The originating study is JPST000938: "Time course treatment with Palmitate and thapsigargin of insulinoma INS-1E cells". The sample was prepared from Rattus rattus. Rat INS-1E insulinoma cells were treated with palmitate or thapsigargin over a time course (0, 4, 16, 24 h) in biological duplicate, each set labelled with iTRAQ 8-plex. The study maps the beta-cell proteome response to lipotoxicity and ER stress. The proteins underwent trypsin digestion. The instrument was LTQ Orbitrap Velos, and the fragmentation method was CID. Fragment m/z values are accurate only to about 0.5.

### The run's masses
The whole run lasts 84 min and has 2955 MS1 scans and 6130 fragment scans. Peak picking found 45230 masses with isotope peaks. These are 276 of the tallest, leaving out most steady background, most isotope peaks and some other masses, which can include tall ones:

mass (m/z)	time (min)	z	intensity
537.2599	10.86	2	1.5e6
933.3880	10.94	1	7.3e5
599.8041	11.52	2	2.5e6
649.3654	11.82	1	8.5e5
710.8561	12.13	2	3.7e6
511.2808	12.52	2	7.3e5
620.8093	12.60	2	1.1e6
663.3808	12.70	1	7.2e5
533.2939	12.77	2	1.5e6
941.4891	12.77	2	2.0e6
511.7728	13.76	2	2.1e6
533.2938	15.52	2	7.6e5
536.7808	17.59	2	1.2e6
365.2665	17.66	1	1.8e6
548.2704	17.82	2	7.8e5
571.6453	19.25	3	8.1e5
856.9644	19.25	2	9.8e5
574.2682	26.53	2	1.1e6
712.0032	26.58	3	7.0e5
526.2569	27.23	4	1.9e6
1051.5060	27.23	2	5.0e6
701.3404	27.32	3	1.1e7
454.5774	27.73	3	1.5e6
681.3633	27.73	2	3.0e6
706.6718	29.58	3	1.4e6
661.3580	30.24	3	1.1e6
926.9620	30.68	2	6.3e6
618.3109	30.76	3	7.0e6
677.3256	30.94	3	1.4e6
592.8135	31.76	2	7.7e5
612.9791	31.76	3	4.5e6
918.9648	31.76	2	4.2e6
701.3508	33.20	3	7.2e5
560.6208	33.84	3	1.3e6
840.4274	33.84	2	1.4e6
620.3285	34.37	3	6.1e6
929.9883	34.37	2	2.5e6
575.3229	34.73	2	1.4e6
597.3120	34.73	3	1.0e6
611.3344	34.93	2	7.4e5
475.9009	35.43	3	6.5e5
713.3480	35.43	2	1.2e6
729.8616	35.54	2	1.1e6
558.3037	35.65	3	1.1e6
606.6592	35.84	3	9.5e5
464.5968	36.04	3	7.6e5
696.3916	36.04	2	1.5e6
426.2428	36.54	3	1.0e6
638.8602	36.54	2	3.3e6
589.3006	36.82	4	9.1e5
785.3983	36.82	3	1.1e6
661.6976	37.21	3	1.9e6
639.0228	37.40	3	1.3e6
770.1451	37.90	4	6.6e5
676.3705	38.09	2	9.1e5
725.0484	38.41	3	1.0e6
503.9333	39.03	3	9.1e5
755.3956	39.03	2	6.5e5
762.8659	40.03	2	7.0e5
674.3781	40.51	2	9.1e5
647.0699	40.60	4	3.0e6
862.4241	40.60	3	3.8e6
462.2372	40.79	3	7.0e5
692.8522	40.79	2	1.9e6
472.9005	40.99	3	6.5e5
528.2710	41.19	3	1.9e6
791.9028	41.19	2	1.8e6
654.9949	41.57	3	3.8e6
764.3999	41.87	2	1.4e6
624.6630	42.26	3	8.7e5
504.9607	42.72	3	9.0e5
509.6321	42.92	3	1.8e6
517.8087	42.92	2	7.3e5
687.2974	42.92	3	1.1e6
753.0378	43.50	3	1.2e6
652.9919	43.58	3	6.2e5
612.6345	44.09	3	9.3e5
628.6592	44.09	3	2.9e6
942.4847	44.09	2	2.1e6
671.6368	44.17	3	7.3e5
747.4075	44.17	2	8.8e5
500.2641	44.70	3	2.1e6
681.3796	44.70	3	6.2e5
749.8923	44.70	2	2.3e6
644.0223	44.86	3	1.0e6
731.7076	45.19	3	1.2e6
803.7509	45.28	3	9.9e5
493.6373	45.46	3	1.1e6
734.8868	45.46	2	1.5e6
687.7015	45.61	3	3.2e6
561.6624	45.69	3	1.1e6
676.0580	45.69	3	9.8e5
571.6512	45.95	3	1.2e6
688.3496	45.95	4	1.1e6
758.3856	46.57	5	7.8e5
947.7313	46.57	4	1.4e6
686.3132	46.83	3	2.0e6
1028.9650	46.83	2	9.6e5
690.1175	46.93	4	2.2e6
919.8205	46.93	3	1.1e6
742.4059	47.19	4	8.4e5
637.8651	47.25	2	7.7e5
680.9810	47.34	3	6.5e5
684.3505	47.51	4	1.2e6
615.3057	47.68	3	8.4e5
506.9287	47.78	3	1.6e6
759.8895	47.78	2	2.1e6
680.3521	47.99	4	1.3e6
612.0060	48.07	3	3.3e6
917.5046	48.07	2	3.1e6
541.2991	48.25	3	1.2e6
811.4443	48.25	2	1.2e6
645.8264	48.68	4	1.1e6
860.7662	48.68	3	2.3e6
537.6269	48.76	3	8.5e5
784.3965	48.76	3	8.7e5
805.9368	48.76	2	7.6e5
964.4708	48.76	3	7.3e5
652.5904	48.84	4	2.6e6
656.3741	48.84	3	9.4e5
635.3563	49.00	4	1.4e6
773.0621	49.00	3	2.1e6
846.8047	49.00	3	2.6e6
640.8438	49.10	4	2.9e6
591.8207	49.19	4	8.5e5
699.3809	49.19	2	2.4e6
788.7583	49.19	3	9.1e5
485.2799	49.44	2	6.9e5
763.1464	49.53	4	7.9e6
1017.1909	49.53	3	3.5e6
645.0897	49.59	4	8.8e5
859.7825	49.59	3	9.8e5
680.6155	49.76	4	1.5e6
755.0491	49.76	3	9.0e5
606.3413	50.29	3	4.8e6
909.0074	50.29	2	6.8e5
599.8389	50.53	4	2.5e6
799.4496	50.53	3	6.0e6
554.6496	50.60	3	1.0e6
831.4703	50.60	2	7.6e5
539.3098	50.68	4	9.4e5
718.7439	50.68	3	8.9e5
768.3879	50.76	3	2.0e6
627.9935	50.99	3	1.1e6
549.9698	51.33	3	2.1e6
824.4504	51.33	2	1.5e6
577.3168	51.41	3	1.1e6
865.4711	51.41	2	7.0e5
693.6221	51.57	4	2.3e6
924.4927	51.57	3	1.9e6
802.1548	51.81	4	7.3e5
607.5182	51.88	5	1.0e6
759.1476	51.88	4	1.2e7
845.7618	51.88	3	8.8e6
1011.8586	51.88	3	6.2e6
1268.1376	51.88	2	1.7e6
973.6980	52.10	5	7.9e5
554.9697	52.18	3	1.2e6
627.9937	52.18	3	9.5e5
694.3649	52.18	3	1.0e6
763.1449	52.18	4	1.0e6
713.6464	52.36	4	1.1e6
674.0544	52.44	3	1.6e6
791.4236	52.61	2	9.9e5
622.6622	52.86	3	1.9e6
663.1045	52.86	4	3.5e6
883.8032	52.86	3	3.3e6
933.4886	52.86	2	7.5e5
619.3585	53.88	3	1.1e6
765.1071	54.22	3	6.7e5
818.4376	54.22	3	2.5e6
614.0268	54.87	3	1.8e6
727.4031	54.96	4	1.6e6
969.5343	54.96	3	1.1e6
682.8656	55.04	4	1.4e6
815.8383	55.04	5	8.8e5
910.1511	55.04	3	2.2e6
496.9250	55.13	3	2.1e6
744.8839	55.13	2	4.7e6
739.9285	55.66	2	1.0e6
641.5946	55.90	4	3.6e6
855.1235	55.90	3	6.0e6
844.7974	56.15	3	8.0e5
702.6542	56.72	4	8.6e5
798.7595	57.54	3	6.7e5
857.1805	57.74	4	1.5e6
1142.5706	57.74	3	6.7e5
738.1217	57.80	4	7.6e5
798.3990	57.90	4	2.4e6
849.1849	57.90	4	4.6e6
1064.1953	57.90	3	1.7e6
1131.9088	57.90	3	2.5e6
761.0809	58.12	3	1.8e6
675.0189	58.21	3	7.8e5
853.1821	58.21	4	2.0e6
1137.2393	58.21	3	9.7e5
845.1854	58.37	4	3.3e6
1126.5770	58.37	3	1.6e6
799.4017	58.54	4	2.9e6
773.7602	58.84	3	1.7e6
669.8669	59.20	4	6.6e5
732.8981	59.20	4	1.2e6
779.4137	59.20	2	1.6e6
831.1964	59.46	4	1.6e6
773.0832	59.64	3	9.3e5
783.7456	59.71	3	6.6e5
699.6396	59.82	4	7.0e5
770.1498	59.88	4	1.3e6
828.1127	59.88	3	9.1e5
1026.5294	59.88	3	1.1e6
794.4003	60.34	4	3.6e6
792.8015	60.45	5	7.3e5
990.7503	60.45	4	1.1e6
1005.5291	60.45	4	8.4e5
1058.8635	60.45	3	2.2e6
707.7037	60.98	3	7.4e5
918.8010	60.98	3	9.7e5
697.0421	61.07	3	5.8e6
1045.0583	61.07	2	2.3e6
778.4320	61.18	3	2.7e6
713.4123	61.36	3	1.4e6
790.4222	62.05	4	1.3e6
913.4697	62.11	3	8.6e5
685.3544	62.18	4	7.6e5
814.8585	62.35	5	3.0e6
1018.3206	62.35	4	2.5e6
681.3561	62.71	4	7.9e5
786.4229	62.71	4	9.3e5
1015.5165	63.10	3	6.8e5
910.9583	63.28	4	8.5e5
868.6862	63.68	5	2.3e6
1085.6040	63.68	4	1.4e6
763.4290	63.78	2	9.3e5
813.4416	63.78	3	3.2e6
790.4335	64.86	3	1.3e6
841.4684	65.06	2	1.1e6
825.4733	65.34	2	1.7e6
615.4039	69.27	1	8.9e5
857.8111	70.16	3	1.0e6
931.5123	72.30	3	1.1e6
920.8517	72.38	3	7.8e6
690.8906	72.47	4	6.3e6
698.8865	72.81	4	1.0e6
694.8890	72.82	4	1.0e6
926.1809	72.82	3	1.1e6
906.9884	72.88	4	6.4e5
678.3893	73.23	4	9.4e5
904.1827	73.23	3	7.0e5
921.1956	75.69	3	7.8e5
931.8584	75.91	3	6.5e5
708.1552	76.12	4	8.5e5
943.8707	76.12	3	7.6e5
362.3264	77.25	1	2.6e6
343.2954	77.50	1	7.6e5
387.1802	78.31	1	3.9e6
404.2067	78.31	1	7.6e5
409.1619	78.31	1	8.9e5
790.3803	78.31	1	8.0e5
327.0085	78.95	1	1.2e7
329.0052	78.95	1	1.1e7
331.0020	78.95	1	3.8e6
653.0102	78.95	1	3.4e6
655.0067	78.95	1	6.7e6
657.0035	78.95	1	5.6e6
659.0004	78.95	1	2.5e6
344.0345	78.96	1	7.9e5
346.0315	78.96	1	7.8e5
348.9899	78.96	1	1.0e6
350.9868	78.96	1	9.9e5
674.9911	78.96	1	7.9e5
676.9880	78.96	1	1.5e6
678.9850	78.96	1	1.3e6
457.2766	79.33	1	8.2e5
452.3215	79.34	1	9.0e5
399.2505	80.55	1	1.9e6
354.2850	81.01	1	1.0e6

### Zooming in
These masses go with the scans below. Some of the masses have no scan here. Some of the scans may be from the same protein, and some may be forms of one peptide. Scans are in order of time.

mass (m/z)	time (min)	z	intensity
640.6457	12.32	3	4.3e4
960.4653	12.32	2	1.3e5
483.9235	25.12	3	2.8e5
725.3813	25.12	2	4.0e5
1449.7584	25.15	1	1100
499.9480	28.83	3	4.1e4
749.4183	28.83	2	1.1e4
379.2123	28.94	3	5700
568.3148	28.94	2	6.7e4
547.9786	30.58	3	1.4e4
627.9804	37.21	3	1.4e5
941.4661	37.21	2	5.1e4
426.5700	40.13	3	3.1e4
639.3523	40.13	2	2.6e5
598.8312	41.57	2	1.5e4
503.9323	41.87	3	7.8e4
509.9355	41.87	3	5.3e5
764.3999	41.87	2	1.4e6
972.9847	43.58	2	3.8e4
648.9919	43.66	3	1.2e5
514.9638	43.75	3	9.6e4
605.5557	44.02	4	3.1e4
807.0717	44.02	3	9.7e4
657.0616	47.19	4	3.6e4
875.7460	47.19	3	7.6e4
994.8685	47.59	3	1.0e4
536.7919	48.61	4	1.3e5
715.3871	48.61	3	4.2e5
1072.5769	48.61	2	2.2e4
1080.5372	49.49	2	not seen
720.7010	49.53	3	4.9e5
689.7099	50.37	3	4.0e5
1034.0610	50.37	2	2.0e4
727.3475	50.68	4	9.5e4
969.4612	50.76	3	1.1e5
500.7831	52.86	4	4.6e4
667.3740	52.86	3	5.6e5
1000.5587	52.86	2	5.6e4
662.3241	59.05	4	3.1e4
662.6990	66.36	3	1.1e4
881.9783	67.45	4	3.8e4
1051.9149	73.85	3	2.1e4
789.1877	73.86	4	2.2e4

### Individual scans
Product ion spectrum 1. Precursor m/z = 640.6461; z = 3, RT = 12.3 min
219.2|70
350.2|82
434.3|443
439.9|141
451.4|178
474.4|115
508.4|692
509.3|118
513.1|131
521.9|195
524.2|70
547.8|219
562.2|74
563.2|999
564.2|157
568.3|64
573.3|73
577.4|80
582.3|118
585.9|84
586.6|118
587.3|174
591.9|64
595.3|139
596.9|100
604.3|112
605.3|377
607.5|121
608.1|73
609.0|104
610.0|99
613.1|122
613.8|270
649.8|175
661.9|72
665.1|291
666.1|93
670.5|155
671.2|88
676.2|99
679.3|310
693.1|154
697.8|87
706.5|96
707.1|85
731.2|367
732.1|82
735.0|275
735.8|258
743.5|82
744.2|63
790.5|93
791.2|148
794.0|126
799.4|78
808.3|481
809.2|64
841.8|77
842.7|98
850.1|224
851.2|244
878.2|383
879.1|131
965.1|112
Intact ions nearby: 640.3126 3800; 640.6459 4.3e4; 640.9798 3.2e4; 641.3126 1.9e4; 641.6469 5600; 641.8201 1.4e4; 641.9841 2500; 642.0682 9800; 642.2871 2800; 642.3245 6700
Fragment assignments:
| m/z | ion |
|---|---|
| 434.3 | b1 |
| 451.4 | y1 |
| 508.4 | y2 |
| 509.3 | y2+i |
| 521.9 | y7^2 |
| 547.8 | b7-18^2 |
| 563.2 | b2 |
| 564.2 | b2+i |
| 595.3 | y8^2 |
| 604.3 | y3-18 |
| 605.3 | b8-18^2 or y3-17 |
| 649.8 | b9^2 |
| 679.3 | y10^2 |
| 693.1 | y4 |
| 697.8 | b10-18^2 |
| 731.2 | b4 |
| 732.1 | b4+i |
| 744.2 | y11^2 |
| 808.3 | y5 |
| 809.2 | y5+i |
| 878.2 | b5 |
| 879.1 | b5+i |
Suggested sequence: [iTRAQ8plex]-EEPAM[Oxidation]SM[Oxidation]DANGK[iTRAQ8plex] 0.99

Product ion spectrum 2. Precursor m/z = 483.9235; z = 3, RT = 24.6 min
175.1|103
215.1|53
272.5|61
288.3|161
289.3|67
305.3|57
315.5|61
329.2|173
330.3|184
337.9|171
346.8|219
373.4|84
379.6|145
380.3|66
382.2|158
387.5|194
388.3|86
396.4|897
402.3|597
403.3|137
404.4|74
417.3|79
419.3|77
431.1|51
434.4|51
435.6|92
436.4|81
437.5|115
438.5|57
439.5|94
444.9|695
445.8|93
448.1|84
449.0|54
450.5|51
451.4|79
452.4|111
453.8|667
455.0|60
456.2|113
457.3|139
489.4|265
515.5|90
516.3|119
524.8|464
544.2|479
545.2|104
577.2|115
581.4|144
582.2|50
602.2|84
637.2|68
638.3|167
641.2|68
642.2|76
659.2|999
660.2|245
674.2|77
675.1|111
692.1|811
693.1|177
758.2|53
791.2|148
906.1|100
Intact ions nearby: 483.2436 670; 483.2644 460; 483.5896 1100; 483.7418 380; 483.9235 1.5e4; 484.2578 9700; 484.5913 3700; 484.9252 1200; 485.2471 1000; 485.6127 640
Fragment assignments:
| m/z | ion |
|---|---|
| 175.1 | y1 |
| 272.5 | y5^2 |
| 288.3 | y2 |
| 330.3 | y6^2 |
| 379.6 | y7^2 |
| 396.4 | b5^2 |
| 402.3 | y3 |
| 403.3 | y3+i |
| 419.3 | b1 |
| 437.5 | y8^2 |
| 444.9 | b6-18^2 |
| 448.1 | a2 |
| 453.8 | b6^2 |
| 456.2 | y4-17 |
| 489.4 | b7^2 |
| 516.3 | y10^2 |
| 524.8 | b8^2 |
| 544.2 | y5 |
| 545.2 | y5+i |
| 577.2 | b3 |
| 638.3 | b10^2 |
| 641.2 | y6-18 |
| 642.2 | y6-17 |
| 659.2 | y6 |
| 660.2 | y6+i |
| 674.2 | b4-18 |
| 675.1 | b4-17 |
| 692.1 | b4 |
| 693.1 | b4+i |
| 758.2 | y7 |
| 791.2 | b5 |
Suggested sequence: [iTRAQ8plex]-NGTDVDAANLR 0.99

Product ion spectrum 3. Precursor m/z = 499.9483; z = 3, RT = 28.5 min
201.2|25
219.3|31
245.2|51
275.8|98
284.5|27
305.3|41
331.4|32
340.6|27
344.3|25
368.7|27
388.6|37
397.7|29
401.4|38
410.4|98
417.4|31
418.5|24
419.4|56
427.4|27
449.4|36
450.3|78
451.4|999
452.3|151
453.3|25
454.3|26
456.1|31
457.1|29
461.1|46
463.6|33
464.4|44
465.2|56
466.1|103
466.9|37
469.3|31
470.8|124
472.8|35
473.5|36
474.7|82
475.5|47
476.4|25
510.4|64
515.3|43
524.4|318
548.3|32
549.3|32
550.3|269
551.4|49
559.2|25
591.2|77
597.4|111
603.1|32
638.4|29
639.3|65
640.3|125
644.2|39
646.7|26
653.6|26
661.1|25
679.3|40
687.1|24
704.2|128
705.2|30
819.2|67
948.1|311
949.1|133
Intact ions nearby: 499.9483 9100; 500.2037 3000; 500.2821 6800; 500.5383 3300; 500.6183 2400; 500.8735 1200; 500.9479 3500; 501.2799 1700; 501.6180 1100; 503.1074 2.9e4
Fragment assignments:
| m/z | ion |
|---|---|
| 275.8 | y2^2 |
| 397.7 | y4^2 |
| 410.4 | b5^2 |
| 451.4 | y1 |
| 452.3 | y1+i |
| 454.3 | y5^2 |
| 466.1 | b6-18^2 or b6-17^2 |
| 474.7 | b6^2 |
| 524.4 | b7^2 |
| 550.3 | y2 |
| 551.4 | y2+i |
| 591.2 | b3 |
| 679.3 | y3 |
| 704.2 | b4 |
| 705.2 | b4+i |
| 948.1 | b6 |
| 949.1 | b6+i |
Suggested sequence: [iTRAQ8plex]-NGDLDEVK[iTRAQ8plex] 0.99

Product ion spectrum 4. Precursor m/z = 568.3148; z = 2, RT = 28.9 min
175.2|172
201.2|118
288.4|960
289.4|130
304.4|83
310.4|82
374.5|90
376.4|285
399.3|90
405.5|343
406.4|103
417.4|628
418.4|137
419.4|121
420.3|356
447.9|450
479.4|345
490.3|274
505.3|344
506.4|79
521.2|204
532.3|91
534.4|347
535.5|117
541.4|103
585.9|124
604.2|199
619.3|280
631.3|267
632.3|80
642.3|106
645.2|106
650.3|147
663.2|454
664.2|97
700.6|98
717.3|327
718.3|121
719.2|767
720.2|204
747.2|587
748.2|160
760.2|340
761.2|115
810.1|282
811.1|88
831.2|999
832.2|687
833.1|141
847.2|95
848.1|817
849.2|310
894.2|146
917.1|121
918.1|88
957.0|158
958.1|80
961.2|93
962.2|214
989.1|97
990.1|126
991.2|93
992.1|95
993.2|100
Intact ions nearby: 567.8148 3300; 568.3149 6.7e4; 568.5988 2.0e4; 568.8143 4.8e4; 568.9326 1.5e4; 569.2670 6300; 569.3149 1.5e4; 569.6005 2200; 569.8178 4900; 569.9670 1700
Fragment assignments:
| m/z | ion |
|---|---|
| 175.2 | y1 |
| 288.4 | y2 |
| 376.4 | b1 |
| 417.4 | y3 |
| 418.4 | y3+i |
| 505.3 | b2 |
| 506.4 | b2+i |
| 532.3 | y4 |
| 604.2 | b3 |
| 631.3 | y5 |
| 632.3 | y5+i |
| 719.2 | b4 |
| 720.2 | b4+i |
| 760.2 | y6 |
| 761.2 | y6+i |
Suggested sequence: [iTRAQ8plex]-AEVDELR 0.85

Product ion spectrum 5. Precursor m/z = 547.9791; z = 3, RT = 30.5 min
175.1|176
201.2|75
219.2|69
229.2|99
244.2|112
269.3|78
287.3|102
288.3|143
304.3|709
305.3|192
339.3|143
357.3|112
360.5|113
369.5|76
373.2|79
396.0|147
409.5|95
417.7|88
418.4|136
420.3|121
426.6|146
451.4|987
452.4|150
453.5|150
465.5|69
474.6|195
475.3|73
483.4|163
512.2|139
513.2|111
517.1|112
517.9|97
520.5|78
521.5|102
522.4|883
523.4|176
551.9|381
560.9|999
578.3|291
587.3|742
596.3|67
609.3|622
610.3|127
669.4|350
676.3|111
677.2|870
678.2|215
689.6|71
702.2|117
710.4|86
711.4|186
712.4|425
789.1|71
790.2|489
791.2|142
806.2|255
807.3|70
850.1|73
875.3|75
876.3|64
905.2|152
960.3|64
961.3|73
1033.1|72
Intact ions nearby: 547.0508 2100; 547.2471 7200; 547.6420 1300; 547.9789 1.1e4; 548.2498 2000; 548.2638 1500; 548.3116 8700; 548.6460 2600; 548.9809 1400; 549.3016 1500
Fragment assignments:
| m/z | ion |
|---|---|
| 396.0 | b5^2 |
| 420.3 | b1 |
| 426.6 | y5^2 |
| 451.4 | y1 |
| 452.4 | y1+i |
| 483.4 | y6^2 |
| 517.1 | b7^2 |
| 522.4 | y2 |
| 523.4 | y2+i |
| 551.9 | b8-18^2 |
| 560.9 | b8^2 |
| 578.3 | b3 |
| 587.3 | b9-18^2 |
| 596.3 | b9^2 |
| 609.3 | y3 |
| 610.3 | y3+i |
| 677.2 | b4 |
| 678.2 | b4+i |
| 790.2 | b5 |
| 791.2 | b5+i |
| 905.2 | b6 |
Suggested sequence: [iTRAQ8plex]-DSAVLDQSAK[iTRAQ8plex] 0.99

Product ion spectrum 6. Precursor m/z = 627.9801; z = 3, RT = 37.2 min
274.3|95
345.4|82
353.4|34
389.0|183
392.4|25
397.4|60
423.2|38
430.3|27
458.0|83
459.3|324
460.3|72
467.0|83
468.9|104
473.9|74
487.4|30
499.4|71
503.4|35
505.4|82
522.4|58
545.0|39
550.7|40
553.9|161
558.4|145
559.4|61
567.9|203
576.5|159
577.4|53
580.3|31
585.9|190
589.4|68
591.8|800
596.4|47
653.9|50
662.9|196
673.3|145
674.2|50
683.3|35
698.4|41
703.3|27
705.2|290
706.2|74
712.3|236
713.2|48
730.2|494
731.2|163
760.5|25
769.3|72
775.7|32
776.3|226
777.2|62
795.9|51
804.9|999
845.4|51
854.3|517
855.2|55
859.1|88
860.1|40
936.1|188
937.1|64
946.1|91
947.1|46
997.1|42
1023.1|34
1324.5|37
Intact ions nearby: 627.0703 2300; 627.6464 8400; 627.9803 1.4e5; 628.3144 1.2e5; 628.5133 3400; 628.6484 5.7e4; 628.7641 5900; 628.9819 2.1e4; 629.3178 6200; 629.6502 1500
Fragment assignments:
| m/z | ion |
|---|---|
| 274.3 | y2 |
| 345.4 | y3 |
| 430.3 | y8^2 |
| 459.3 | y4 |
| 460.3 | y4+i |
| 468.9 | b6^2 |
| 473.9 | y9^2 |
| 505.4 | b2 |
| 553.9 | y10^2 |
| 558.4 | y5 or b3-18 |
| 567.9 | b8-18^2 |
| 576.5 | b3 or b8^2 |
| 589.4 | y11^2 |
| 662.9 | b10^2 |
| 673.3 | y6 |
| 674.2 | y6+i |
| 703.3 | b11-18^2 |
| 705.2 | b4 |
| 706.2 | b4+i |
| 712.3 | b11^2 |
| 730.2 | y7 |
| 731.2 | y7+i |
| 769.3 | b12^2 |
| 776.3 | b5 |
| 777.2 | b5+i |
| 795.9 | b13-18^2 |
| 804.9 | b13^2 |
| 845.4 | b14-18^2 |
| 854.3 | b14^2 |
| 859.1 | y8 |
| 860.1 | y8+i |
| 936.1 | b6 |
| 937.1 | b6+i |
| 946.1 | y9 |
| 947.1 | y9+i |
| 1324.5 | b10 |
Suggested sequence: [iTRAQ8plex]-SLAEAC[Carbamidomethyl]SEGDVNAVR 0.99

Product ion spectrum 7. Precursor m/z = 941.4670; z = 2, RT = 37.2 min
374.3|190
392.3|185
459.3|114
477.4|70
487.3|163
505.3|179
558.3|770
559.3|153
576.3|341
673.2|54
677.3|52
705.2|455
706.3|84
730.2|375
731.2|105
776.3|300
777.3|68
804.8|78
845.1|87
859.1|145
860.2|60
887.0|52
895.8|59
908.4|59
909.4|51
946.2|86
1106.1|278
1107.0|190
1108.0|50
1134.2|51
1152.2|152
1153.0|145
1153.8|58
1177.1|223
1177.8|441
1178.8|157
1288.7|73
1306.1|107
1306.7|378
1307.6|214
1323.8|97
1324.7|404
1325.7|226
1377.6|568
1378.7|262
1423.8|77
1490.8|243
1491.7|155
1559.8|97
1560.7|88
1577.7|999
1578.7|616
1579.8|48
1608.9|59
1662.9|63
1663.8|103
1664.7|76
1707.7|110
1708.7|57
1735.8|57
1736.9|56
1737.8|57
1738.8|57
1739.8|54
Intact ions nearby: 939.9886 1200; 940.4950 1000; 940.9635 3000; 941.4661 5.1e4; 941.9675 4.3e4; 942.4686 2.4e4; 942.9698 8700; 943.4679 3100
The same neutral mass as scan 6, at another charge and at about the same time. Shared peaks include scan 6's b4, b5, b10, y4, y6, y7, y8 and y9.
Fragment assignments:
| m/z | ion |
|---|---|
| 392.3 | b1 |
| 459.3 | y4 |
| 477.4 | a2 |
| 487.3 | b2-18 |
| 505.3 | b2 |
| 558.3 | y5 |
| 559.3 | y5+i |
| 576.3 | b3 |
| 673.2 | y6 |
| 677.3 | a4 |
| 705.2 | b4 |
| 706.3 | b4+i |
| 730.2 | y7 |
| 731.2 | y7+i |
| 776.3 | b5 |
| 777.3 | b5+i |
| 859.1 | y8 |
| 860.2 | y8+i |
| 908.4 | a6 |
| 946.2 | y9 |
| 1177.8 | y11 |
| 1178.8 | y11+i |
| 1288.7 | y12-18 |
| 1306.7 | y12 |
| 1307.6 | y12+i |
| 1324.7 | b10 |
| 1325.7 | b10+i |
| 1377.6 | y13 |
| 1378.7 | y13+i |
| 1423.8 | b11 |
| 1490.8 | y14 |
| 1491.7 | y14+i |
| 1608.9 | b13 |
| 1707.7 | b14 |
| 1708.7 | b14+i |
Suggested sequence: [iTRAQ8plex]-SLAEAC[Carbamidomethyl]SEGDVNAVR 0.99

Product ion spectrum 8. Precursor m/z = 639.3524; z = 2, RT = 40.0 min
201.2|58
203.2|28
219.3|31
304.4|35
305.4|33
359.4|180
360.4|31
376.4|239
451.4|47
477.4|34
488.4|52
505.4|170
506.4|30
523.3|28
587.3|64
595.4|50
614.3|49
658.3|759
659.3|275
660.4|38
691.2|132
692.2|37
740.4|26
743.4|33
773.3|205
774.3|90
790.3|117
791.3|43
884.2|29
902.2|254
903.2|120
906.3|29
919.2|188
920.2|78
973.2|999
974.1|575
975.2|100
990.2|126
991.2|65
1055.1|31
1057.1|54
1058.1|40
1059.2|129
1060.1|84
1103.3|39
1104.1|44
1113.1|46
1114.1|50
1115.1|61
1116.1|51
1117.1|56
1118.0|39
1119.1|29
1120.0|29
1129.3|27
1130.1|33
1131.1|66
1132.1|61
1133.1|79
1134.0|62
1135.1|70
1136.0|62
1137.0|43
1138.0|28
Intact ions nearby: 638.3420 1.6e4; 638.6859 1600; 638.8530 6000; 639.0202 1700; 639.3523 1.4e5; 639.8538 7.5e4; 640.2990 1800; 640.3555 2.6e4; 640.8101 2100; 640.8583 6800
Fragment assignments:
| m/z | ion |
|---|---|
| 359.4 | y3 |
| 360.4 | y3+i |
| 376.4 | b1 |
| 505.4 | b2 |
| 506.4 | b2+i |
| 587.3 | y5 |
| 658.3 | y6 |
| 659.3 | y6+i |
| 691.2 | b4 |
| 692.2 | b4+i |
| 773.3 | y7 |
| 774.3 | y7+i |
| 790.3 | b5 |
| 791.3 | b5+i |
| 884.2 | y8-18 |
| 902.2 | y8 |
| 903.2 | y8+i |
| 919.2 | b6 |
| 920.2 | b6+i |
| 990.2 | b7 |
| 991.2 | b7+i |
Suggested sequence: [iTRAQ8plex]-AEDAVEAIR 0.99

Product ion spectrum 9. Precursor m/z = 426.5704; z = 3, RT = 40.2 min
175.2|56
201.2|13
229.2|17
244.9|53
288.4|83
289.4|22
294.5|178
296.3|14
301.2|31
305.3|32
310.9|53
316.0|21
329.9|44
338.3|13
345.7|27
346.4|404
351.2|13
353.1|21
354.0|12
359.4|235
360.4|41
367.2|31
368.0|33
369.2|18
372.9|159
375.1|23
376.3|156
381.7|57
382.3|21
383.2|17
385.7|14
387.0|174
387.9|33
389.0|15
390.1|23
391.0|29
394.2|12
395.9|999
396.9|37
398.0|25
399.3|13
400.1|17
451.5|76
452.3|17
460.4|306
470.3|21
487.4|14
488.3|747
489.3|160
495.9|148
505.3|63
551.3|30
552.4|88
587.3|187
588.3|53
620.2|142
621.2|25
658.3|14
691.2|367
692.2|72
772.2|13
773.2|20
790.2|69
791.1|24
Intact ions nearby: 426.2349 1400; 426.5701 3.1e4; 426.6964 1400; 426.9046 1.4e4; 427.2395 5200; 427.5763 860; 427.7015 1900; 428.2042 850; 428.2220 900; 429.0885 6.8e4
The same neutral mass as scan 8, in a different charge state and at about the same time. Shared peaks include that scan's b1, b2, b4, y3 and y5.
Fragment assignments:
| m/z | ion |
|---|---|
| 175.2 | y1 |
| 244.9 | y4^2 |
| 288.4 | y2 |
| 294.5 | y5^2 |
| 329.9 | y6^2 |
| 346.4 | b4^2 |
| 359.4 | y3 |
| 360.4 | y3+i |
| 376.3 | b1 |
| 387.0 | y7^2 or b5-18^2 |
| 395.9 | b5^2 |
| 460.4 | b6^2 |
| 488.3 | y4 |
| 489.3 | y4+i |
| 495.9 | b7^2 |
| 505.3 | b2 |
| 552.4 | b8^2 |
| 587.3 | y5 |
| 588.3 | y5+i |
| 620.2 | b3 |
| 621.2 | b3+i |
| 691.2 | b4 |
| 692.2 | b4+i |
Suggested sequence: [iTRAQ8plex]-AEDAVEAIR 0.99

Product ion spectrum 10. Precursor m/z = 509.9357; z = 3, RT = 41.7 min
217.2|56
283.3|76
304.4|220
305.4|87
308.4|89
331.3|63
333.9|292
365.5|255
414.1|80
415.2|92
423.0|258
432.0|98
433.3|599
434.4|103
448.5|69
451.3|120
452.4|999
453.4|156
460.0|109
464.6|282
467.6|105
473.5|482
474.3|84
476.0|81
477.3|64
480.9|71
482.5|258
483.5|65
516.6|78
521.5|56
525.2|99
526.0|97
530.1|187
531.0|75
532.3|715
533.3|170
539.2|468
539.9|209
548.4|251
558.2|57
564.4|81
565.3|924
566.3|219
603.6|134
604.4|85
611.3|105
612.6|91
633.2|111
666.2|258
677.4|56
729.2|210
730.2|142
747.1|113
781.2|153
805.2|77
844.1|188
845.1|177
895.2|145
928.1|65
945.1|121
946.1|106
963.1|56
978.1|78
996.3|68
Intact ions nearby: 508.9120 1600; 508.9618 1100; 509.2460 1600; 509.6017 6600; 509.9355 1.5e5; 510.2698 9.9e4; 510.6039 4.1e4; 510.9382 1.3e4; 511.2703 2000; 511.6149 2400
Fragment assignments:
| m/z | ion |
|---|---|
| 217.2 | y3^2 |
| 415.2 | y3-18 |
| 432.0 | y7^2 |
| 433.3 | y3 |
| 434.4 | y3+i |
| 448.5 | b5^2 |
| 452.4 | b1 |
| 453.4 | b1+i |
| 482.5 | y8^2 |
| 532.3 | y4 |
| 533.3 | y4+i |
| 539.2 | y9^2 or b7-18^2 |
| 548.4 | b7^2 |
| 565.3 | b2 |
| 566.3 | b2+i |
| 633.2 | y5 |
| 666.2 | b3 |
| 677.4 | b9^2 |
Suggested sequence: [iTRAQ8plex]-FITDNTVEER 0.99

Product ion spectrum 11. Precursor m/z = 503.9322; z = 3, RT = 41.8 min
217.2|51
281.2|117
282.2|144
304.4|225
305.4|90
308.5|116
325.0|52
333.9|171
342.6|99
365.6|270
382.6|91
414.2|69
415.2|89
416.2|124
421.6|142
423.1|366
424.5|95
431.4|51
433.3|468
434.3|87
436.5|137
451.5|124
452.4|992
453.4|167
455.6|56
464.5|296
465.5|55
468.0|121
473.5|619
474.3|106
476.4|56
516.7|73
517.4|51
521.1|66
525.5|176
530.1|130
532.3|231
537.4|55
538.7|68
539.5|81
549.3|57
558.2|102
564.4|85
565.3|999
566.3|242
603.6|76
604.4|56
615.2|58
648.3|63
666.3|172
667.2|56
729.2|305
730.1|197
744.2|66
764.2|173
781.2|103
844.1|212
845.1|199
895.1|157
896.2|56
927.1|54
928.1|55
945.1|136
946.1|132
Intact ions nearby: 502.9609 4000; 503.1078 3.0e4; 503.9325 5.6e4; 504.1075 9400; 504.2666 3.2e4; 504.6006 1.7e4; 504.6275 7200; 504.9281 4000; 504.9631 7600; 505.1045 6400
Relative to scan 10, this peptide measures about 18.01 Da lighter. Recurring here: scan 10's b1, b2, b3, y3, y3^2 and y4. Moved by the same mass, divided by the ion's charge: that scan's b7^2 to 539.5, y5 to 615.2, y7^2 to 423.1, y8^2 to 473.5.
Fragment assignments:
| m/z | ion |
|---|---|
| 217.2 | y3^2 |
| 308.5 | y5^2 |
| 365.6 | y6^2 |
| 416.2 | y3-17 |
| 423.1 | y7^2 |
| 433.3 | y3 |
| 434.3 | y3+i |
| 452.4 | b1 |
| 453.4 | b1+i |
| 473.5 | y8^2 |
| 532.3 | y4 |
| 537.4 | a2 |
| 539.5 | b7^2 |
| 565.3 | b2 |
| 566.3 | b2+i |
| 615.2 | y5 |
| 648.3 | b3-18 |
| 666.3 | b3 |
| 667.2 | b3+i |
| 729.2 | y6 |
| 781.2 | b4 |
Suggested sequence: [iTRAQ8plex]-FITDNT[Dehydrated]VEER 0.85

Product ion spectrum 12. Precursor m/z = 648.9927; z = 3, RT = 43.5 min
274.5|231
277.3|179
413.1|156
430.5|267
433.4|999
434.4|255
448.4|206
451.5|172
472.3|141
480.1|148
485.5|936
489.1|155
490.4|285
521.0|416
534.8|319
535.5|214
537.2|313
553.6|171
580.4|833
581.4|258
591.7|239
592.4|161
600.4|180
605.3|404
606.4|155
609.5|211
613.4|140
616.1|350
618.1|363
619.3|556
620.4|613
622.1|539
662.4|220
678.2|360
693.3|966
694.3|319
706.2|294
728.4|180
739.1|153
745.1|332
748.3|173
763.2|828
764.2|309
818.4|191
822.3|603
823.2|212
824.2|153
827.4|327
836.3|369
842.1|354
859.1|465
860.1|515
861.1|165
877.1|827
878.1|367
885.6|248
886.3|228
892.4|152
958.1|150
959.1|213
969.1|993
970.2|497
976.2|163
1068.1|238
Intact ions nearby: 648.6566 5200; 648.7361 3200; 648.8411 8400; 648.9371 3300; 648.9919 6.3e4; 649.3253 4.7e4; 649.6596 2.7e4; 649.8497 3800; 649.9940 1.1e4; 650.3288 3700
Fragment assignments:
| m/z | ion |
|---|---|
| 489.1 | y9^2 |
| 580.4 | b2 |
| 581.4 | b2+i |
| 591.7 | b7^2 |
| 605.3 | y5 |
| 606.4 | y5+i |
| 620.4 | b8^2 |
| 693.3 | b3 |
| 694.3 | b3+i |
| 706.2 | y6 |
| 728.4 | b10^2 |
| 763.2 | y7 |
| 764.2 | y7+i |
| 822.3 | b4 |
| 823.2 | b4+i |
| 827.4 | b12-18^2 |
| 836.3 | b12^2 |
| 877.1 | y8 or b13-18^2 |
| 886.3 | b13^2 |
| 976.2 | y9 |
Suggested sequence: [iTRAQ8plex]-QFIEM[Oxidation]VNGTDSEVR 0.99

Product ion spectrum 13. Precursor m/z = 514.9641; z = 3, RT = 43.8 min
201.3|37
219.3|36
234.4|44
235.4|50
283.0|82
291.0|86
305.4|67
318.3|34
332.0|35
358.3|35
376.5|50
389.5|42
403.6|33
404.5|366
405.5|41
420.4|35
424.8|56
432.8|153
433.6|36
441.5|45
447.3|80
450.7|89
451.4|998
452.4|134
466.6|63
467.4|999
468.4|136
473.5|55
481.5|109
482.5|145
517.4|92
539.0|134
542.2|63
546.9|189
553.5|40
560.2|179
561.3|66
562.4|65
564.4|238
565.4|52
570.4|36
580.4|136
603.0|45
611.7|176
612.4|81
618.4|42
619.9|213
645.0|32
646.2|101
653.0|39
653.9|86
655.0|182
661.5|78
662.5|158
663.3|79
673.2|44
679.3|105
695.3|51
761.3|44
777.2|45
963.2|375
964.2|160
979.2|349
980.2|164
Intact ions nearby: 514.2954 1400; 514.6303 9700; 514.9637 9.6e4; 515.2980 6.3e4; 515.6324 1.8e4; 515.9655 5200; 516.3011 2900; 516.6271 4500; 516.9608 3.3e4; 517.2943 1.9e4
Fragment assignments:
| m/z | ion |
|---|---|
| 432.8 | y5^2 or b5^2 |
| 451.4 | y1 |
| 452.4 | y1+i |
| 482.5 | y6^2 or b6^2 |
| 546.9 | b7^2 or y7-18^2 |
| 580.4 | y2 or b2 |
| 679.3 | y3 or b3 |
| 963.2 | b6 or y6 |
Suggested sequence: [iTRAQ8plex]-QM[Oxidation]VANVEK[iTRAQ8plex] 0.45; else [iTRAQ8plex]-M[Oxidation]QVANIDK[iTRAQ8plex] 0.10

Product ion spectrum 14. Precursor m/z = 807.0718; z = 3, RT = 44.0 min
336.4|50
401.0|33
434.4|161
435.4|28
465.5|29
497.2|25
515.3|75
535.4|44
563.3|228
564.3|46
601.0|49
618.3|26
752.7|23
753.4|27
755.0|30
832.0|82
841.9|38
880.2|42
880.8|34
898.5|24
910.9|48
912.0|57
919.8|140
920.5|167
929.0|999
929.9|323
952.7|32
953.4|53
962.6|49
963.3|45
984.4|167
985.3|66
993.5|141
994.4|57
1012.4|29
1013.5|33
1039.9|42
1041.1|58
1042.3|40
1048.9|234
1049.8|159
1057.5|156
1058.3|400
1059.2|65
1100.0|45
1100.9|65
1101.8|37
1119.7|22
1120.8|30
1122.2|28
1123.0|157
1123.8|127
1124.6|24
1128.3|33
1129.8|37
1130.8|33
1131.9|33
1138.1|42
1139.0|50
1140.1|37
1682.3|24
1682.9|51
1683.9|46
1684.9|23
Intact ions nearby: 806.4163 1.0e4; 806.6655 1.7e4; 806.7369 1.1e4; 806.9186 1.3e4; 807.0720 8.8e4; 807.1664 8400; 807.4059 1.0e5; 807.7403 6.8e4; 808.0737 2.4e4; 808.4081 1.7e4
Fragment assignments:
| m/z | ion |
|---|---|
| 336.4 | y5^2 |
| 434.4 | b1 |
| 435.4 | b1+i |
| 465.5 | y7^2 |
| 497.2 | y4-18 |
| 515.3 | y4 |
| 535.4 | a2 |
| 563.3 | b2 |
| 564.3 | b2+i |
| 832.0 | y14^2 |
| 929.0 | y16^2 |
| 984.4 | y17-18^2 |
| 993.5 | y17^2 |
| 1057.5 | b16-17^2 |
| 1058.3 | y8 |
| 1059.2 | y8+i |
| 1123.0 | b17^2 |
Suggested sequence: [iTRAQ8plex]-EEPPGTFSVIEEERPQDR 0.99

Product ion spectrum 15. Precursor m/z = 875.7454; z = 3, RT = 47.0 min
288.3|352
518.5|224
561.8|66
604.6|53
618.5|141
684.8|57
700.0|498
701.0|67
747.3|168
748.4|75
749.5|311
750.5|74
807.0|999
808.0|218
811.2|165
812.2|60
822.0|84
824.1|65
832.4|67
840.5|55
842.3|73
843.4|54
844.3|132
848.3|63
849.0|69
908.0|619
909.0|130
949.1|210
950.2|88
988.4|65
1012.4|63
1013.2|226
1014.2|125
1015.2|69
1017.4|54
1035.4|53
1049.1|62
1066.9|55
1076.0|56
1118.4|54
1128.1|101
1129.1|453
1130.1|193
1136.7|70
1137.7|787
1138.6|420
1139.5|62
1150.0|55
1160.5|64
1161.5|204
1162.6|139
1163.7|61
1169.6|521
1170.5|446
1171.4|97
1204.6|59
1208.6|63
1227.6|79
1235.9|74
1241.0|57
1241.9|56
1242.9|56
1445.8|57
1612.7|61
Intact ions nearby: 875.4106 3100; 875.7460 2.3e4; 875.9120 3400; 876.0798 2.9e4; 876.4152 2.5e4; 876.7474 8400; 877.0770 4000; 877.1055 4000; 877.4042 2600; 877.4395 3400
Fragment assignments:
| m/z | ion |
|---|---|
| 288.3 | y2 |
| 518.5 | b6^2 |
| 561.8 | b7^2 |
| 618.5 | b8^2 |
| 700.0 | b9^2 |
| 747.3 | b4-17 |
| 748.4 | b4-17+i |
| 749.5 | b10^2 |
| 807.0 | b11^2 |
| 811.2 | y6 |
| 812.2 | y6+i |
| 844.3 | y14-18^2 |
| 908.0 | b13^2 |
| 1013.2 | y8 |
| 1014.2 | y8+i |
| 1017.4 | b6-18 |
| 1035.4 | b6 |
| 1128.1 | y9 |
| 1160.5 | b17-18^2 |
| 1169.6 | b17^2 |
| 1612.7 | b11 |
Suggested sequence: [iTRAQ8plex]-C[Carbamidomethyl]SVIRDSLYVDSDC[Carbamidomethyl]TM[Oxidation]DIR 0.99

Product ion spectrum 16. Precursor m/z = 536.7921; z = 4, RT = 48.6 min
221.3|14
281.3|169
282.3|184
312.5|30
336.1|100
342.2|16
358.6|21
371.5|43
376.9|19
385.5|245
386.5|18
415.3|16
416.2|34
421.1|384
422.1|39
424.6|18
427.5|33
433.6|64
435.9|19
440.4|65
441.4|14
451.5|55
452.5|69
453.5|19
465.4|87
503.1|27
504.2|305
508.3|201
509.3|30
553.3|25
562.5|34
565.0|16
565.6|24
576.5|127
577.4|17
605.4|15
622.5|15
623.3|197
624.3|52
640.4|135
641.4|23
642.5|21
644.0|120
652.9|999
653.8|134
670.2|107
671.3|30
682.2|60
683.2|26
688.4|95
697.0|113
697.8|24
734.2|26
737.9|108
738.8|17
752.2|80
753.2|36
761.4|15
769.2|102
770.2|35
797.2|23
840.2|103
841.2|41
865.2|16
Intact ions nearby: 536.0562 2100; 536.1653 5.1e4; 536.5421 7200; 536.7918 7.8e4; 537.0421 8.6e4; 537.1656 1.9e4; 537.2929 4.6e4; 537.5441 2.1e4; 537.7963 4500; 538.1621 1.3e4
Fragment assignments:
| m/z | ion |
|---|---|
| 421.1 | b5^2 |
| 508.3 | y2 |
| 509.3 | y2+i |
| 576.5 | b8^2 |
| 623.3 | y3 |
| 624.3 | y3+i |
| 640.4 | b9^2 |
| 644.0 | y9-18^2 |
| 652.9 | y9^2 |
| 670.2 | b3 |
| 671.3 | b3+i |
| 688.4 | y10^2 |
| 697.0 | b10^2 |
| 734.2 | y4-18 |
| 737.9 | y11^2 |
| 752.2 | y4 |
| 753.2 | y4+i |
| 769.2 | b4 |
| 770.2 | b4+i |
| 840.2 | b5 |
| 841.2 | b5+i |
Suggested sequence: [iTRAQ8plex]-FAM[Oxidation]VAPDVQIEDGK[iTRAQ8plex] 0.99

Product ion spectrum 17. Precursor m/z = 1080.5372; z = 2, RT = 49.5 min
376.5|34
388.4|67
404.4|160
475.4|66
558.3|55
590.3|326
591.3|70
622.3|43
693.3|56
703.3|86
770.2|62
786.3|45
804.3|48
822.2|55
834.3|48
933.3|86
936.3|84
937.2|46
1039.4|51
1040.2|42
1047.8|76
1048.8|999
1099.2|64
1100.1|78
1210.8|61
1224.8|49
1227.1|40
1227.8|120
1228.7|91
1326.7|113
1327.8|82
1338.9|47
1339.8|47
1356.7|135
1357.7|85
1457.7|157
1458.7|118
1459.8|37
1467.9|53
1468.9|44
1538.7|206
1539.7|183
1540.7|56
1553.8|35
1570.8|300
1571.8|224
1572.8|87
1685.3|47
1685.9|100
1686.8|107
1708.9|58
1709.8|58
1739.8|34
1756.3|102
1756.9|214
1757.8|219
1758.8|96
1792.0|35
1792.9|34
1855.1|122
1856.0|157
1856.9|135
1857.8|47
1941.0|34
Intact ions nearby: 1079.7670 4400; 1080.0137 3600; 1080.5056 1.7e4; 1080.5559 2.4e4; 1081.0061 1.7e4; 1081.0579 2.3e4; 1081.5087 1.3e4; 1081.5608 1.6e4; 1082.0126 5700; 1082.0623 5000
Fragment assignments:
| m/z | ion |
|---|---|
| 376.5 | a1 |
| 404.4 | b1 |
| 475.4 | b2 |
| 590.3 | b3 |
| 591.3 | b3+i |
| 693.3 | y6 |
| 703.3 | b4 |
| 822.2 | y7 |
| 933.3 | b6 |
| 936.3 | y8 |
| 937.2 | y8+i |
| 1224.8 | b8 |
| 1227.8 | y10 |
| 1228.7 | y10+i |
| 1338.9 | b9 |
| 1339.8 | y11-17 |
| 1356.7 | y11 |
| 1357.7 | y11+i |
| 1457.7 | y12 |
| 1458.7 | y12+i |
| 1467.9 | b10 |
| 1468.9 | b10+i |
| 1553.8 | y13-17 |
| 1570.8 | y13 |
| 1571.8 | y13+i |
| 1685.9 | y14 |
| 1686.8 | y14+i |
| 1739.8 | y15-17 |
| 1756.9 | y15 |
| 1757.8 | y15+i |
Suggested sequence: [iTRAQ8plex]-VADLTEQYNEQYGAVR 0.90

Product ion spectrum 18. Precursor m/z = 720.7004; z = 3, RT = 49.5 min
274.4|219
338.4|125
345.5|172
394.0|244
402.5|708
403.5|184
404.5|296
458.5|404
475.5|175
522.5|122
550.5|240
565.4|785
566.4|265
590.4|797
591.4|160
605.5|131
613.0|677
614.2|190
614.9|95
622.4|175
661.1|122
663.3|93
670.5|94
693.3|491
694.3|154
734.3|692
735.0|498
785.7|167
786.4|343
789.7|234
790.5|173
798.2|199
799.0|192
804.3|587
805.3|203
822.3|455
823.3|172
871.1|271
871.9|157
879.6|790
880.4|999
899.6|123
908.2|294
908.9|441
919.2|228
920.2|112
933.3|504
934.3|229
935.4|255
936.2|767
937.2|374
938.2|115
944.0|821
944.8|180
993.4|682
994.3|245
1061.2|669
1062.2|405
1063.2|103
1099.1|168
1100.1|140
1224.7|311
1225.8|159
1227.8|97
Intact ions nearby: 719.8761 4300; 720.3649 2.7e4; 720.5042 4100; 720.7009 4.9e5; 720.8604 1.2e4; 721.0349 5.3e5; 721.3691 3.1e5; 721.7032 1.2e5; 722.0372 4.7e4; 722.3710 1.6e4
Same neutral mass as scan 17, at another charge and at about the same time. Shared peaks include scan 17's b3, b8, y6, y7 and y8.
Fragment assignments:
| m/z | ion |
|---|---|
| 550.5 | y9^2 |
| 565.4 | y5 |
| 566.4 | y5+i |
| 590.4 | b3 |
| 591.4 | b3+i |
| 613.0 | b8^2 |
| 693.3 | y6 |
| 694.3 | y6+i |
| 734.3 | b10^2 |
| 804.3 | b5 |
| 805.3 | b5+i |
| 822.3 | y7 |
| 823.3 | y7+i |
| 871.1 | b12-18^2 |
| 880.4 | b12^2 |
| 899.6 | b13-18^2 |
| 936.2 | y8 |
| 937.2 | y8+i |
| 944.0 | b14^2 |
| 993.4 | b15^2 |
| 1224.7 | b8 |
| 1225.8 | b8+i |
Suggested sequence: [iTRAQ8plex]-VADLTEQYNEQYGAVR 0.99

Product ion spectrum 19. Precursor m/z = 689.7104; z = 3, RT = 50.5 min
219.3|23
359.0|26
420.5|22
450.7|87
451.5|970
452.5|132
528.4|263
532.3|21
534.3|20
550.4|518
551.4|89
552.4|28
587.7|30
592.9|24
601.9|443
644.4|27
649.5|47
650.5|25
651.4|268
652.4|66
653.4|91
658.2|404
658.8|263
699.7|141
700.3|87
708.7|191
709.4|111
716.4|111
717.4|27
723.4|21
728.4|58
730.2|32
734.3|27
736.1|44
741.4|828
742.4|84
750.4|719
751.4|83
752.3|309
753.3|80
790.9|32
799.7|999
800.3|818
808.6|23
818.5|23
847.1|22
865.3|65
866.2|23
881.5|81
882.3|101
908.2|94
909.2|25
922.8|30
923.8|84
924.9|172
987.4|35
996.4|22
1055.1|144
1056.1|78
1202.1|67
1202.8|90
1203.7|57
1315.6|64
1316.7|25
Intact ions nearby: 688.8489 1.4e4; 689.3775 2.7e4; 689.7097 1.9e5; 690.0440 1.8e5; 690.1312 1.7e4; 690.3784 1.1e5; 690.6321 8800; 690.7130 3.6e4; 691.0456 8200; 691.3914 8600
Fragment assignments:
| m/z | ion |
|---|---|
| 451.5 | y1 |
| 528.4 | b7-18^2 |
| 644.4 | b9^2 |
| 649.5 | y9-18^2 |
| 651.4 | y3 |
| 652.4 | y3+i |
| 658.2 | y9^2 |
| 708.7 | b10^2 |
| 752.3 | b4 |
| 753.3 | b4+i |
| 799.7 | y12-18^2 or b12-18^2 |
| 808.6 | y12^2 |
| 881.5 | y5 |
| 1315.6 | y9 |
| 1316.7 | y9+i |
Suggested sequence: [iTRAQ8plex]-FVNSTGYLTEAEK[iTRAQ8plex] 0.90

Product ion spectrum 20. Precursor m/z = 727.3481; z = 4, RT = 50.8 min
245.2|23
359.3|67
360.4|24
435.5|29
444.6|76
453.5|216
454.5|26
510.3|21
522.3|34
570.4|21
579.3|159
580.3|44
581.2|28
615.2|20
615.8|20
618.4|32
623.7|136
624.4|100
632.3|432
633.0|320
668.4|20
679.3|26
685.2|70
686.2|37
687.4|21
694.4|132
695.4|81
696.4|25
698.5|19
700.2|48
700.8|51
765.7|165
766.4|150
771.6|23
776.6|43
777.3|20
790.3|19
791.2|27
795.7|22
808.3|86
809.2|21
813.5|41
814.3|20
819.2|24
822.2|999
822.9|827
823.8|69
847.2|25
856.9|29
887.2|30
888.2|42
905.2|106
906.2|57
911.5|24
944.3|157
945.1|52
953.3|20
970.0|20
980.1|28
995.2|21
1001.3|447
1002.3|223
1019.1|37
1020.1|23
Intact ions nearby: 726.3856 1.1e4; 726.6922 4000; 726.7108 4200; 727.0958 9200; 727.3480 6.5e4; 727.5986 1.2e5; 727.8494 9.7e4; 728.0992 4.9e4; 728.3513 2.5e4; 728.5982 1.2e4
Fragment assignments:
| m/z | ion |
|---|---|
| 453.5 | y8^2 |
| 522.3 | y4 |
| 579.3 | y5 |
| 580.3 | y5+i |
| 618.4 | b3 |
| 623.7 | y11-18^2 or y11-17^2 |
| 632.3 | y11^2 |
| 694.4 | y6 |
| 765.7 | b11^2 |
| 808.3 | y7 |
| 809.2 | y7+i |
| 822.2 | b12^2 |
| 905.2 | y8 |
| 906.2 | y8+i |
| 944.3 | b14^2 |
| 1001.3 | b15^2 |
Suggested sequence: [iTRAQ8plex]-ALENDADC[Carbamidomethyl]SHLLPM[Oxidation]NPNDGSLFR 0.99

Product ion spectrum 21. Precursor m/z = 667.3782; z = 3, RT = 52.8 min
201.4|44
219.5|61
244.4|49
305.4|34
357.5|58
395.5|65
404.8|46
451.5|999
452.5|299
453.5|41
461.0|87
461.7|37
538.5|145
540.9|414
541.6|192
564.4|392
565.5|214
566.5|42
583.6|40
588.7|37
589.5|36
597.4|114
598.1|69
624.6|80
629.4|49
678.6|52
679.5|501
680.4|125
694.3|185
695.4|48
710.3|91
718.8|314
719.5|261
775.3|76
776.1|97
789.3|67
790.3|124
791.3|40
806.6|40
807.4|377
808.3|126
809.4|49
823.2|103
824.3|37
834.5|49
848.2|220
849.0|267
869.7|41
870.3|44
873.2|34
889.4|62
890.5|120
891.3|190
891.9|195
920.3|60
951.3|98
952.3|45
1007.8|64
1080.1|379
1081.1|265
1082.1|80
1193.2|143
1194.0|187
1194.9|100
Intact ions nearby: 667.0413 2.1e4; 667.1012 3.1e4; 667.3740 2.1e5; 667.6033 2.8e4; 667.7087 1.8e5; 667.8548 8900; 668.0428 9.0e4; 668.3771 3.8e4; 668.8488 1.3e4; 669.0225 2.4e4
Fragment assignments:
| m/z | ion |
|---|---|
| 451.5 | y1 |
| 452.5 | y1+i |
| 461.0 | y5^2 |
| 540.9 | b6^2 |
| 564.4 | y2 |
| 597.4 | b7^2 |
| 679.5 | y3 |
| 680.4 | y3+i |
| 694.3 | b3 |
| 695.4 | b3+i |
| 718.8 | y9^2 or b9^2 |
| 807.4 | y4 |
| 808.3 | y4+i |
| 823.2 | b4 |
| 824.3 | b4+i |
Suggested sequence: [iTRAQ8plex]-FLEEQEIQDLK[iTRAQ8plex] 0.99

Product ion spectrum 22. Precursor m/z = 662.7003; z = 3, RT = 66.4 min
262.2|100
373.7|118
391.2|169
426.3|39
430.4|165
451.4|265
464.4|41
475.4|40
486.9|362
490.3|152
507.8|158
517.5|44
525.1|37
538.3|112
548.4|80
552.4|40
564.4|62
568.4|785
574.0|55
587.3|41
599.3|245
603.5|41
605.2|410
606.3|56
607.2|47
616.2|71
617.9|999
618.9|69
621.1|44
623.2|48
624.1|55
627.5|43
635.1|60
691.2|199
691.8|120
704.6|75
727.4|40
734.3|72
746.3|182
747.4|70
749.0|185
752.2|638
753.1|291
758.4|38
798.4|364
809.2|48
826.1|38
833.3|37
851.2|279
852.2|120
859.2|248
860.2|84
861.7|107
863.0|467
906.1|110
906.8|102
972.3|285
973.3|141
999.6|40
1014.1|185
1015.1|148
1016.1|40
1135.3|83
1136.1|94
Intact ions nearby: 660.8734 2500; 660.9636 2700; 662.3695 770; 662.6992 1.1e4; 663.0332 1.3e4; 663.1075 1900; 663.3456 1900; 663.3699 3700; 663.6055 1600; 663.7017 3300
Fragment assignments:
| m/z | ion |
|---|---|
| 262.2 | y2 |
| 391.2 | y3 or a1 |
| 426.3 | y7^2 |
| 486.9 | b6^2 |
| 490.3 | y4 or a2 |
| 507.8 | y8^2 |
| 564.4 | y9^2 |
| 568.4 | b7^2 |
| 605.2 | y5 |
| 606.3 | y5+i |
| 617.9 | b8^2 |
| 691.2 | b9^2 |
| 734.3 | y6-18 |
| 746.3 | b4 |
| 747.4 | b4+i |
| 749.0 | b10^2 |
| 752.2 | y6 |
| 753.1 | y6+i |
| 798.4 | b11^2 |
| 833.3 | y7-18 |
| 851.2 | y7 |
| 852.2 | y7+i |
| 859.2 | b5 |
| 860.2 | b5+i |
| 863.0 | b12^2 |
| 906.8 | b13^2 |
| 972.3 | b6 |
| 973.3 | b6+i |
| 1014.1 | y8 |
| 1015.1 | y8+i |
Suggested sequence: [iTRAQ8plex]-NVEVLIYVFDVESR 0.99

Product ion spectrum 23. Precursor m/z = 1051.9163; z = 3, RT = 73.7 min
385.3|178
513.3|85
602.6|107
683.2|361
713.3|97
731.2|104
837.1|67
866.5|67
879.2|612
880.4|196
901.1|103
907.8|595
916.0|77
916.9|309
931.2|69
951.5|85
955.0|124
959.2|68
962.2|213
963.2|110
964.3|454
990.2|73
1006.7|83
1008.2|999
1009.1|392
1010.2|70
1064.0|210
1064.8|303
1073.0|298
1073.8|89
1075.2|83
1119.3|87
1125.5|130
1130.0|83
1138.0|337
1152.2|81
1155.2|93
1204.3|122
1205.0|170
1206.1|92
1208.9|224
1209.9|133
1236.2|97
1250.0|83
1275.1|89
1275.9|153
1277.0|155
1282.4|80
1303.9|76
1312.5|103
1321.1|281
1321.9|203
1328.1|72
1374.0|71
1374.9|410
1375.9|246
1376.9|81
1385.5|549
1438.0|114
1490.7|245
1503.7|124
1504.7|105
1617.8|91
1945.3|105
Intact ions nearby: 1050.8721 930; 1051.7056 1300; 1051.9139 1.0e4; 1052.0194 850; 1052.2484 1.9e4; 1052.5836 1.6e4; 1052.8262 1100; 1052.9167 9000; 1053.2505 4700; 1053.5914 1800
Fragment assignments:
| m/z | ion |
|---|---|
| 385.3 | y3 |
| 513.3 | y4 |
| 683.2 | y6 |
| 866.5 | b14^2 |
| 916.9 | b15^2 |
| 931.2 | y17-18^2 |
| 1008.2 | b17-18^2 |
| 1064.8 | b18-18^2 |
| 1138.0 | b19^2 |
| 1208.9 | y11 |
| 1209.9 | y11+i |
| 1236.2 | b21^2 |
| 1275.9 | b10 |
| 1303.9 | y12-18 |
| 1312.5 | b23-18^2 |
| 1374.9 | b11 |
| 1375.9 | b11+i |
| 1385.5 | b24^2 |
| 1490.7 | b26^2 |
| 1503.7 | b12 |
| 1504.7 | b12+i |
| 1617.8 | b13 |
Suggested sequence: [iTRAQ8plex]-SELASAVLEAVENNTLSIEPVGLQPIR 0.99

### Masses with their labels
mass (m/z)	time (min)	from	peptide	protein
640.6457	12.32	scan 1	[iTRAQ8plex]-EEPAM[Oxidation]SM[Oxidation]DANGK[iTRAQ8plex]	Copb2
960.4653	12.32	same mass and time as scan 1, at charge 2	[iTRAQ8plex]-EEPAM[Oxidation]SM[Oxidation]DANGK[iTRAQ8plex]	Copb2
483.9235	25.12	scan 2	[iTRAQ8plex]-NGTDVDAANLR	Casp3
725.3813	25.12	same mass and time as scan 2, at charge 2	[iTRAQ8plex]-NGTDVDAANLR	Casp3
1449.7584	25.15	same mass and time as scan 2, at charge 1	[iTRAQ8plex]-NGTDVDAANLR	Casp3
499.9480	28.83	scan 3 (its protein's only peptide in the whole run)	[iTRAQ8plex]-NGDLDEVK[iTRAQ8plex]	Mtpn (rests on one peptide)
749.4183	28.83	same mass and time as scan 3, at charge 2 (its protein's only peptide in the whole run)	[iTRAQ8plex]-NGDLDEVK[iTRAQ8plex]	Mtpn (rests on one peptide)
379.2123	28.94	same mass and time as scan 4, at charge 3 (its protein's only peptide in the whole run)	[iTRAQ8plex]-AEVDELR	Rnf40 (rests on one peptide)
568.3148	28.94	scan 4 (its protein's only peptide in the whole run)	[iTRAQ8plex]-AEVDELR	Rnf40 (rests on one peptide)
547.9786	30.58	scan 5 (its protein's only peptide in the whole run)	[iTRAQ8plex]-DSAVLDQSAK[iTRAQ8plex]	Rab11fip5 (rests on one peptide)
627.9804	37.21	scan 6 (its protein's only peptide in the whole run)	[iTRAQ8plex]-SLAEAC[Carbamidomethyl]SEGDVNAVR	Ankrd17 (rests on one peptide)
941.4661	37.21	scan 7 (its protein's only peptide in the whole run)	[iTRAQ8plex]-SLAEAC[Carbamidomethyl]SEGDVNAVR	Ankrd17 (rests on one peptide)
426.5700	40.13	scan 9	[iTRAQ8plex]-AEDAVEAIR	Rbm4b
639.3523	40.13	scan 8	[iTRAQ8plex]-AEDAVEAIR	Rbm4b
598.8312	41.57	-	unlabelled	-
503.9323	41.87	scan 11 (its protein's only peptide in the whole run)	[iTRAQ8plex]-FITDNT[Dehydrated]VEER	Smarca5 (rests on one peptide)
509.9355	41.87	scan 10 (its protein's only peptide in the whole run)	[iTRAQ8plex]-FITDNTVEER	Smarca5 (rests on one peptide)
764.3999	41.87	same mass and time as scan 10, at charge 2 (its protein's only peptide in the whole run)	[iTRAQ8plex]-FITDNTVEER	Smarca5 (rests on one peptide)
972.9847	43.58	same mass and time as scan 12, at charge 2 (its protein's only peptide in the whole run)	[iTRAQ8plex]-QFIEM[Oxidation]VNGTDSEVR	Ranbp9 (rests on one peptide)
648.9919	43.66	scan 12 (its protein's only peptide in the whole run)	[iTRAQ8plex]-QFIEM[Oxidation]VNGTDSEVR	Ranbp9 (rests on one peptide)
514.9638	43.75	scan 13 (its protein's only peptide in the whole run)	[iTRAQ8plex]-QM[Oxidation]VANVEK[iTRAQ8plex] (only a guess)	Vti1a (or a close relative), if the peptide is right (rests on one peptide)
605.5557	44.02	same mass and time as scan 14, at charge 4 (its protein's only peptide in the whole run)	[iTRAQ8plex]-EEPPGTFSVIEEERPQDR	Anapc2 (rests on one peptide)
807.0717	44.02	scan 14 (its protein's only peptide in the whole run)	[iTRAQ8plex]-EEPPGTFSVIEEERPQDR	Anapc2 (rests on one peptide)
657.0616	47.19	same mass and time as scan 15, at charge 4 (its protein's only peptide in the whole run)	[iTRAQ8plex]-C[Carbamidomethyl]SVIRDSLYVDSDC[Carbamidomethyl]TM[Oxidation]DIR	Pfn2 (rests on one peptide)
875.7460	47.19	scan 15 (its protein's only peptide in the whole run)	[iTRAQ8plex]-C[Carbamidomethyl]SVIRDSLYVDSDC[Carbamidomethyl]TM[Oxidation]DIR	Pfn2 (rests on one peptide)
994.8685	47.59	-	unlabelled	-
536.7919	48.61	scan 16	[iTRAQ8plex]-FAM[Oxidation]VAPDVQIEDGK[iTRAQ8plex]	Uba2
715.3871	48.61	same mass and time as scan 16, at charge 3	[iTRAQ8plex]-FAM[Oxidation]VAPDVQIEDGK[iTRAQ8plex]	Uba2
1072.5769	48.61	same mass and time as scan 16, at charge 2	[iTRAQ8plex]-FAM[Oxidation]VAPDVQIEDGK[iTRAQ8plex]	Uba2
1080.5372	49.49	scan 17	[iTRAQ8plex]-VADLTEQYNEQYGAVR	a variant or close relative of Rbm4b
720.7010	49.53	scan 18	[iTRAQ8plex]-VADLTEQYNEQYGAVR	a variant or close relative of Rbm4b
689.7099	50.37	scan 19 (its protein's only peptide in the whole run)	[iTRAQ8plex]-FVNSTGYLTEAEK[iTRAQ8plex]	Sumf1 (rests on one peptide)
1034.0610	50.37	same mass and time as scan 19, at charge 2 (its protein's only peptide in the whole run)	[iTRAQ8plex]-FVNSTGYLTEAEK[iTRAQ8plex]	Sumf1 (rests on one peptide)
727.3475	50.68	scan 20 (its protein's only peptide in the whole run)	[iTRAQ8plex]-ALENDADC[Carbamidomethyl]SHLLPM[Oxidation]NPNDGSLFR	Pls1 (rests on one peptide)
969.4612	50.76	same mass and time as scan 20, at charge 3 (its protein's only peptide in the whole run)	[iTRAQ8plex]-ALENDADC[Carbamidomethyl]SHLLPM[Oxidation]NPNDGSLFR	Pls1 (rests on one peptide)
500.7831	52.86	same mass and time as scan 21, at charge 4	[iTRAQ8plex]-FLEEQEIQDLK[iTRAQ8plex]	Pfkfb2
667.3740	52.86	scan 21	[iTRAQ8plex]-FLEEQEIQDLK[iTRAQ8plex]	Pfkfb2
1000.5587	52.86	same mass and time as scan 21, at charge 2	[iTRAQ8plex]-FLEEQEIQDLK[iTRAQ8plex]	Pfkfb2
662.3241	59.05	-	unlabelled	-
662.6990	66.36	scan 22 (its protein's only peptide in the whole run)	[iTRAQ8plex]-NVEVLIYVFDVESR	Rraga (or a close relative) (rests on one peptide)
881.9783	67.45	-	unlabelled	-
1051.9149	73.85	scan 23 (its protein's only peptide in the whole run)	[iTRAQ8plex]-SELASAVLEAVENNTLSIEPVGLQPIR	Rab3ip (rests on one peptide)
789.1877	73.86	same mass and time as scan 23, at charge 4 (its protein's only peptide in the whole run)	[iTRAQ8plex]-SELASAVLEAVENNTLSIEPVGLQPIR	Rab3ip (rests on one peptide)

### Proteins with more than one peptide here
- Scans 8, 9, 17 and 18: 2 peptides of RNA-binding protein 4B (Rbm4b, Q64LC9, Rattus norvegicus) or of its close relatives.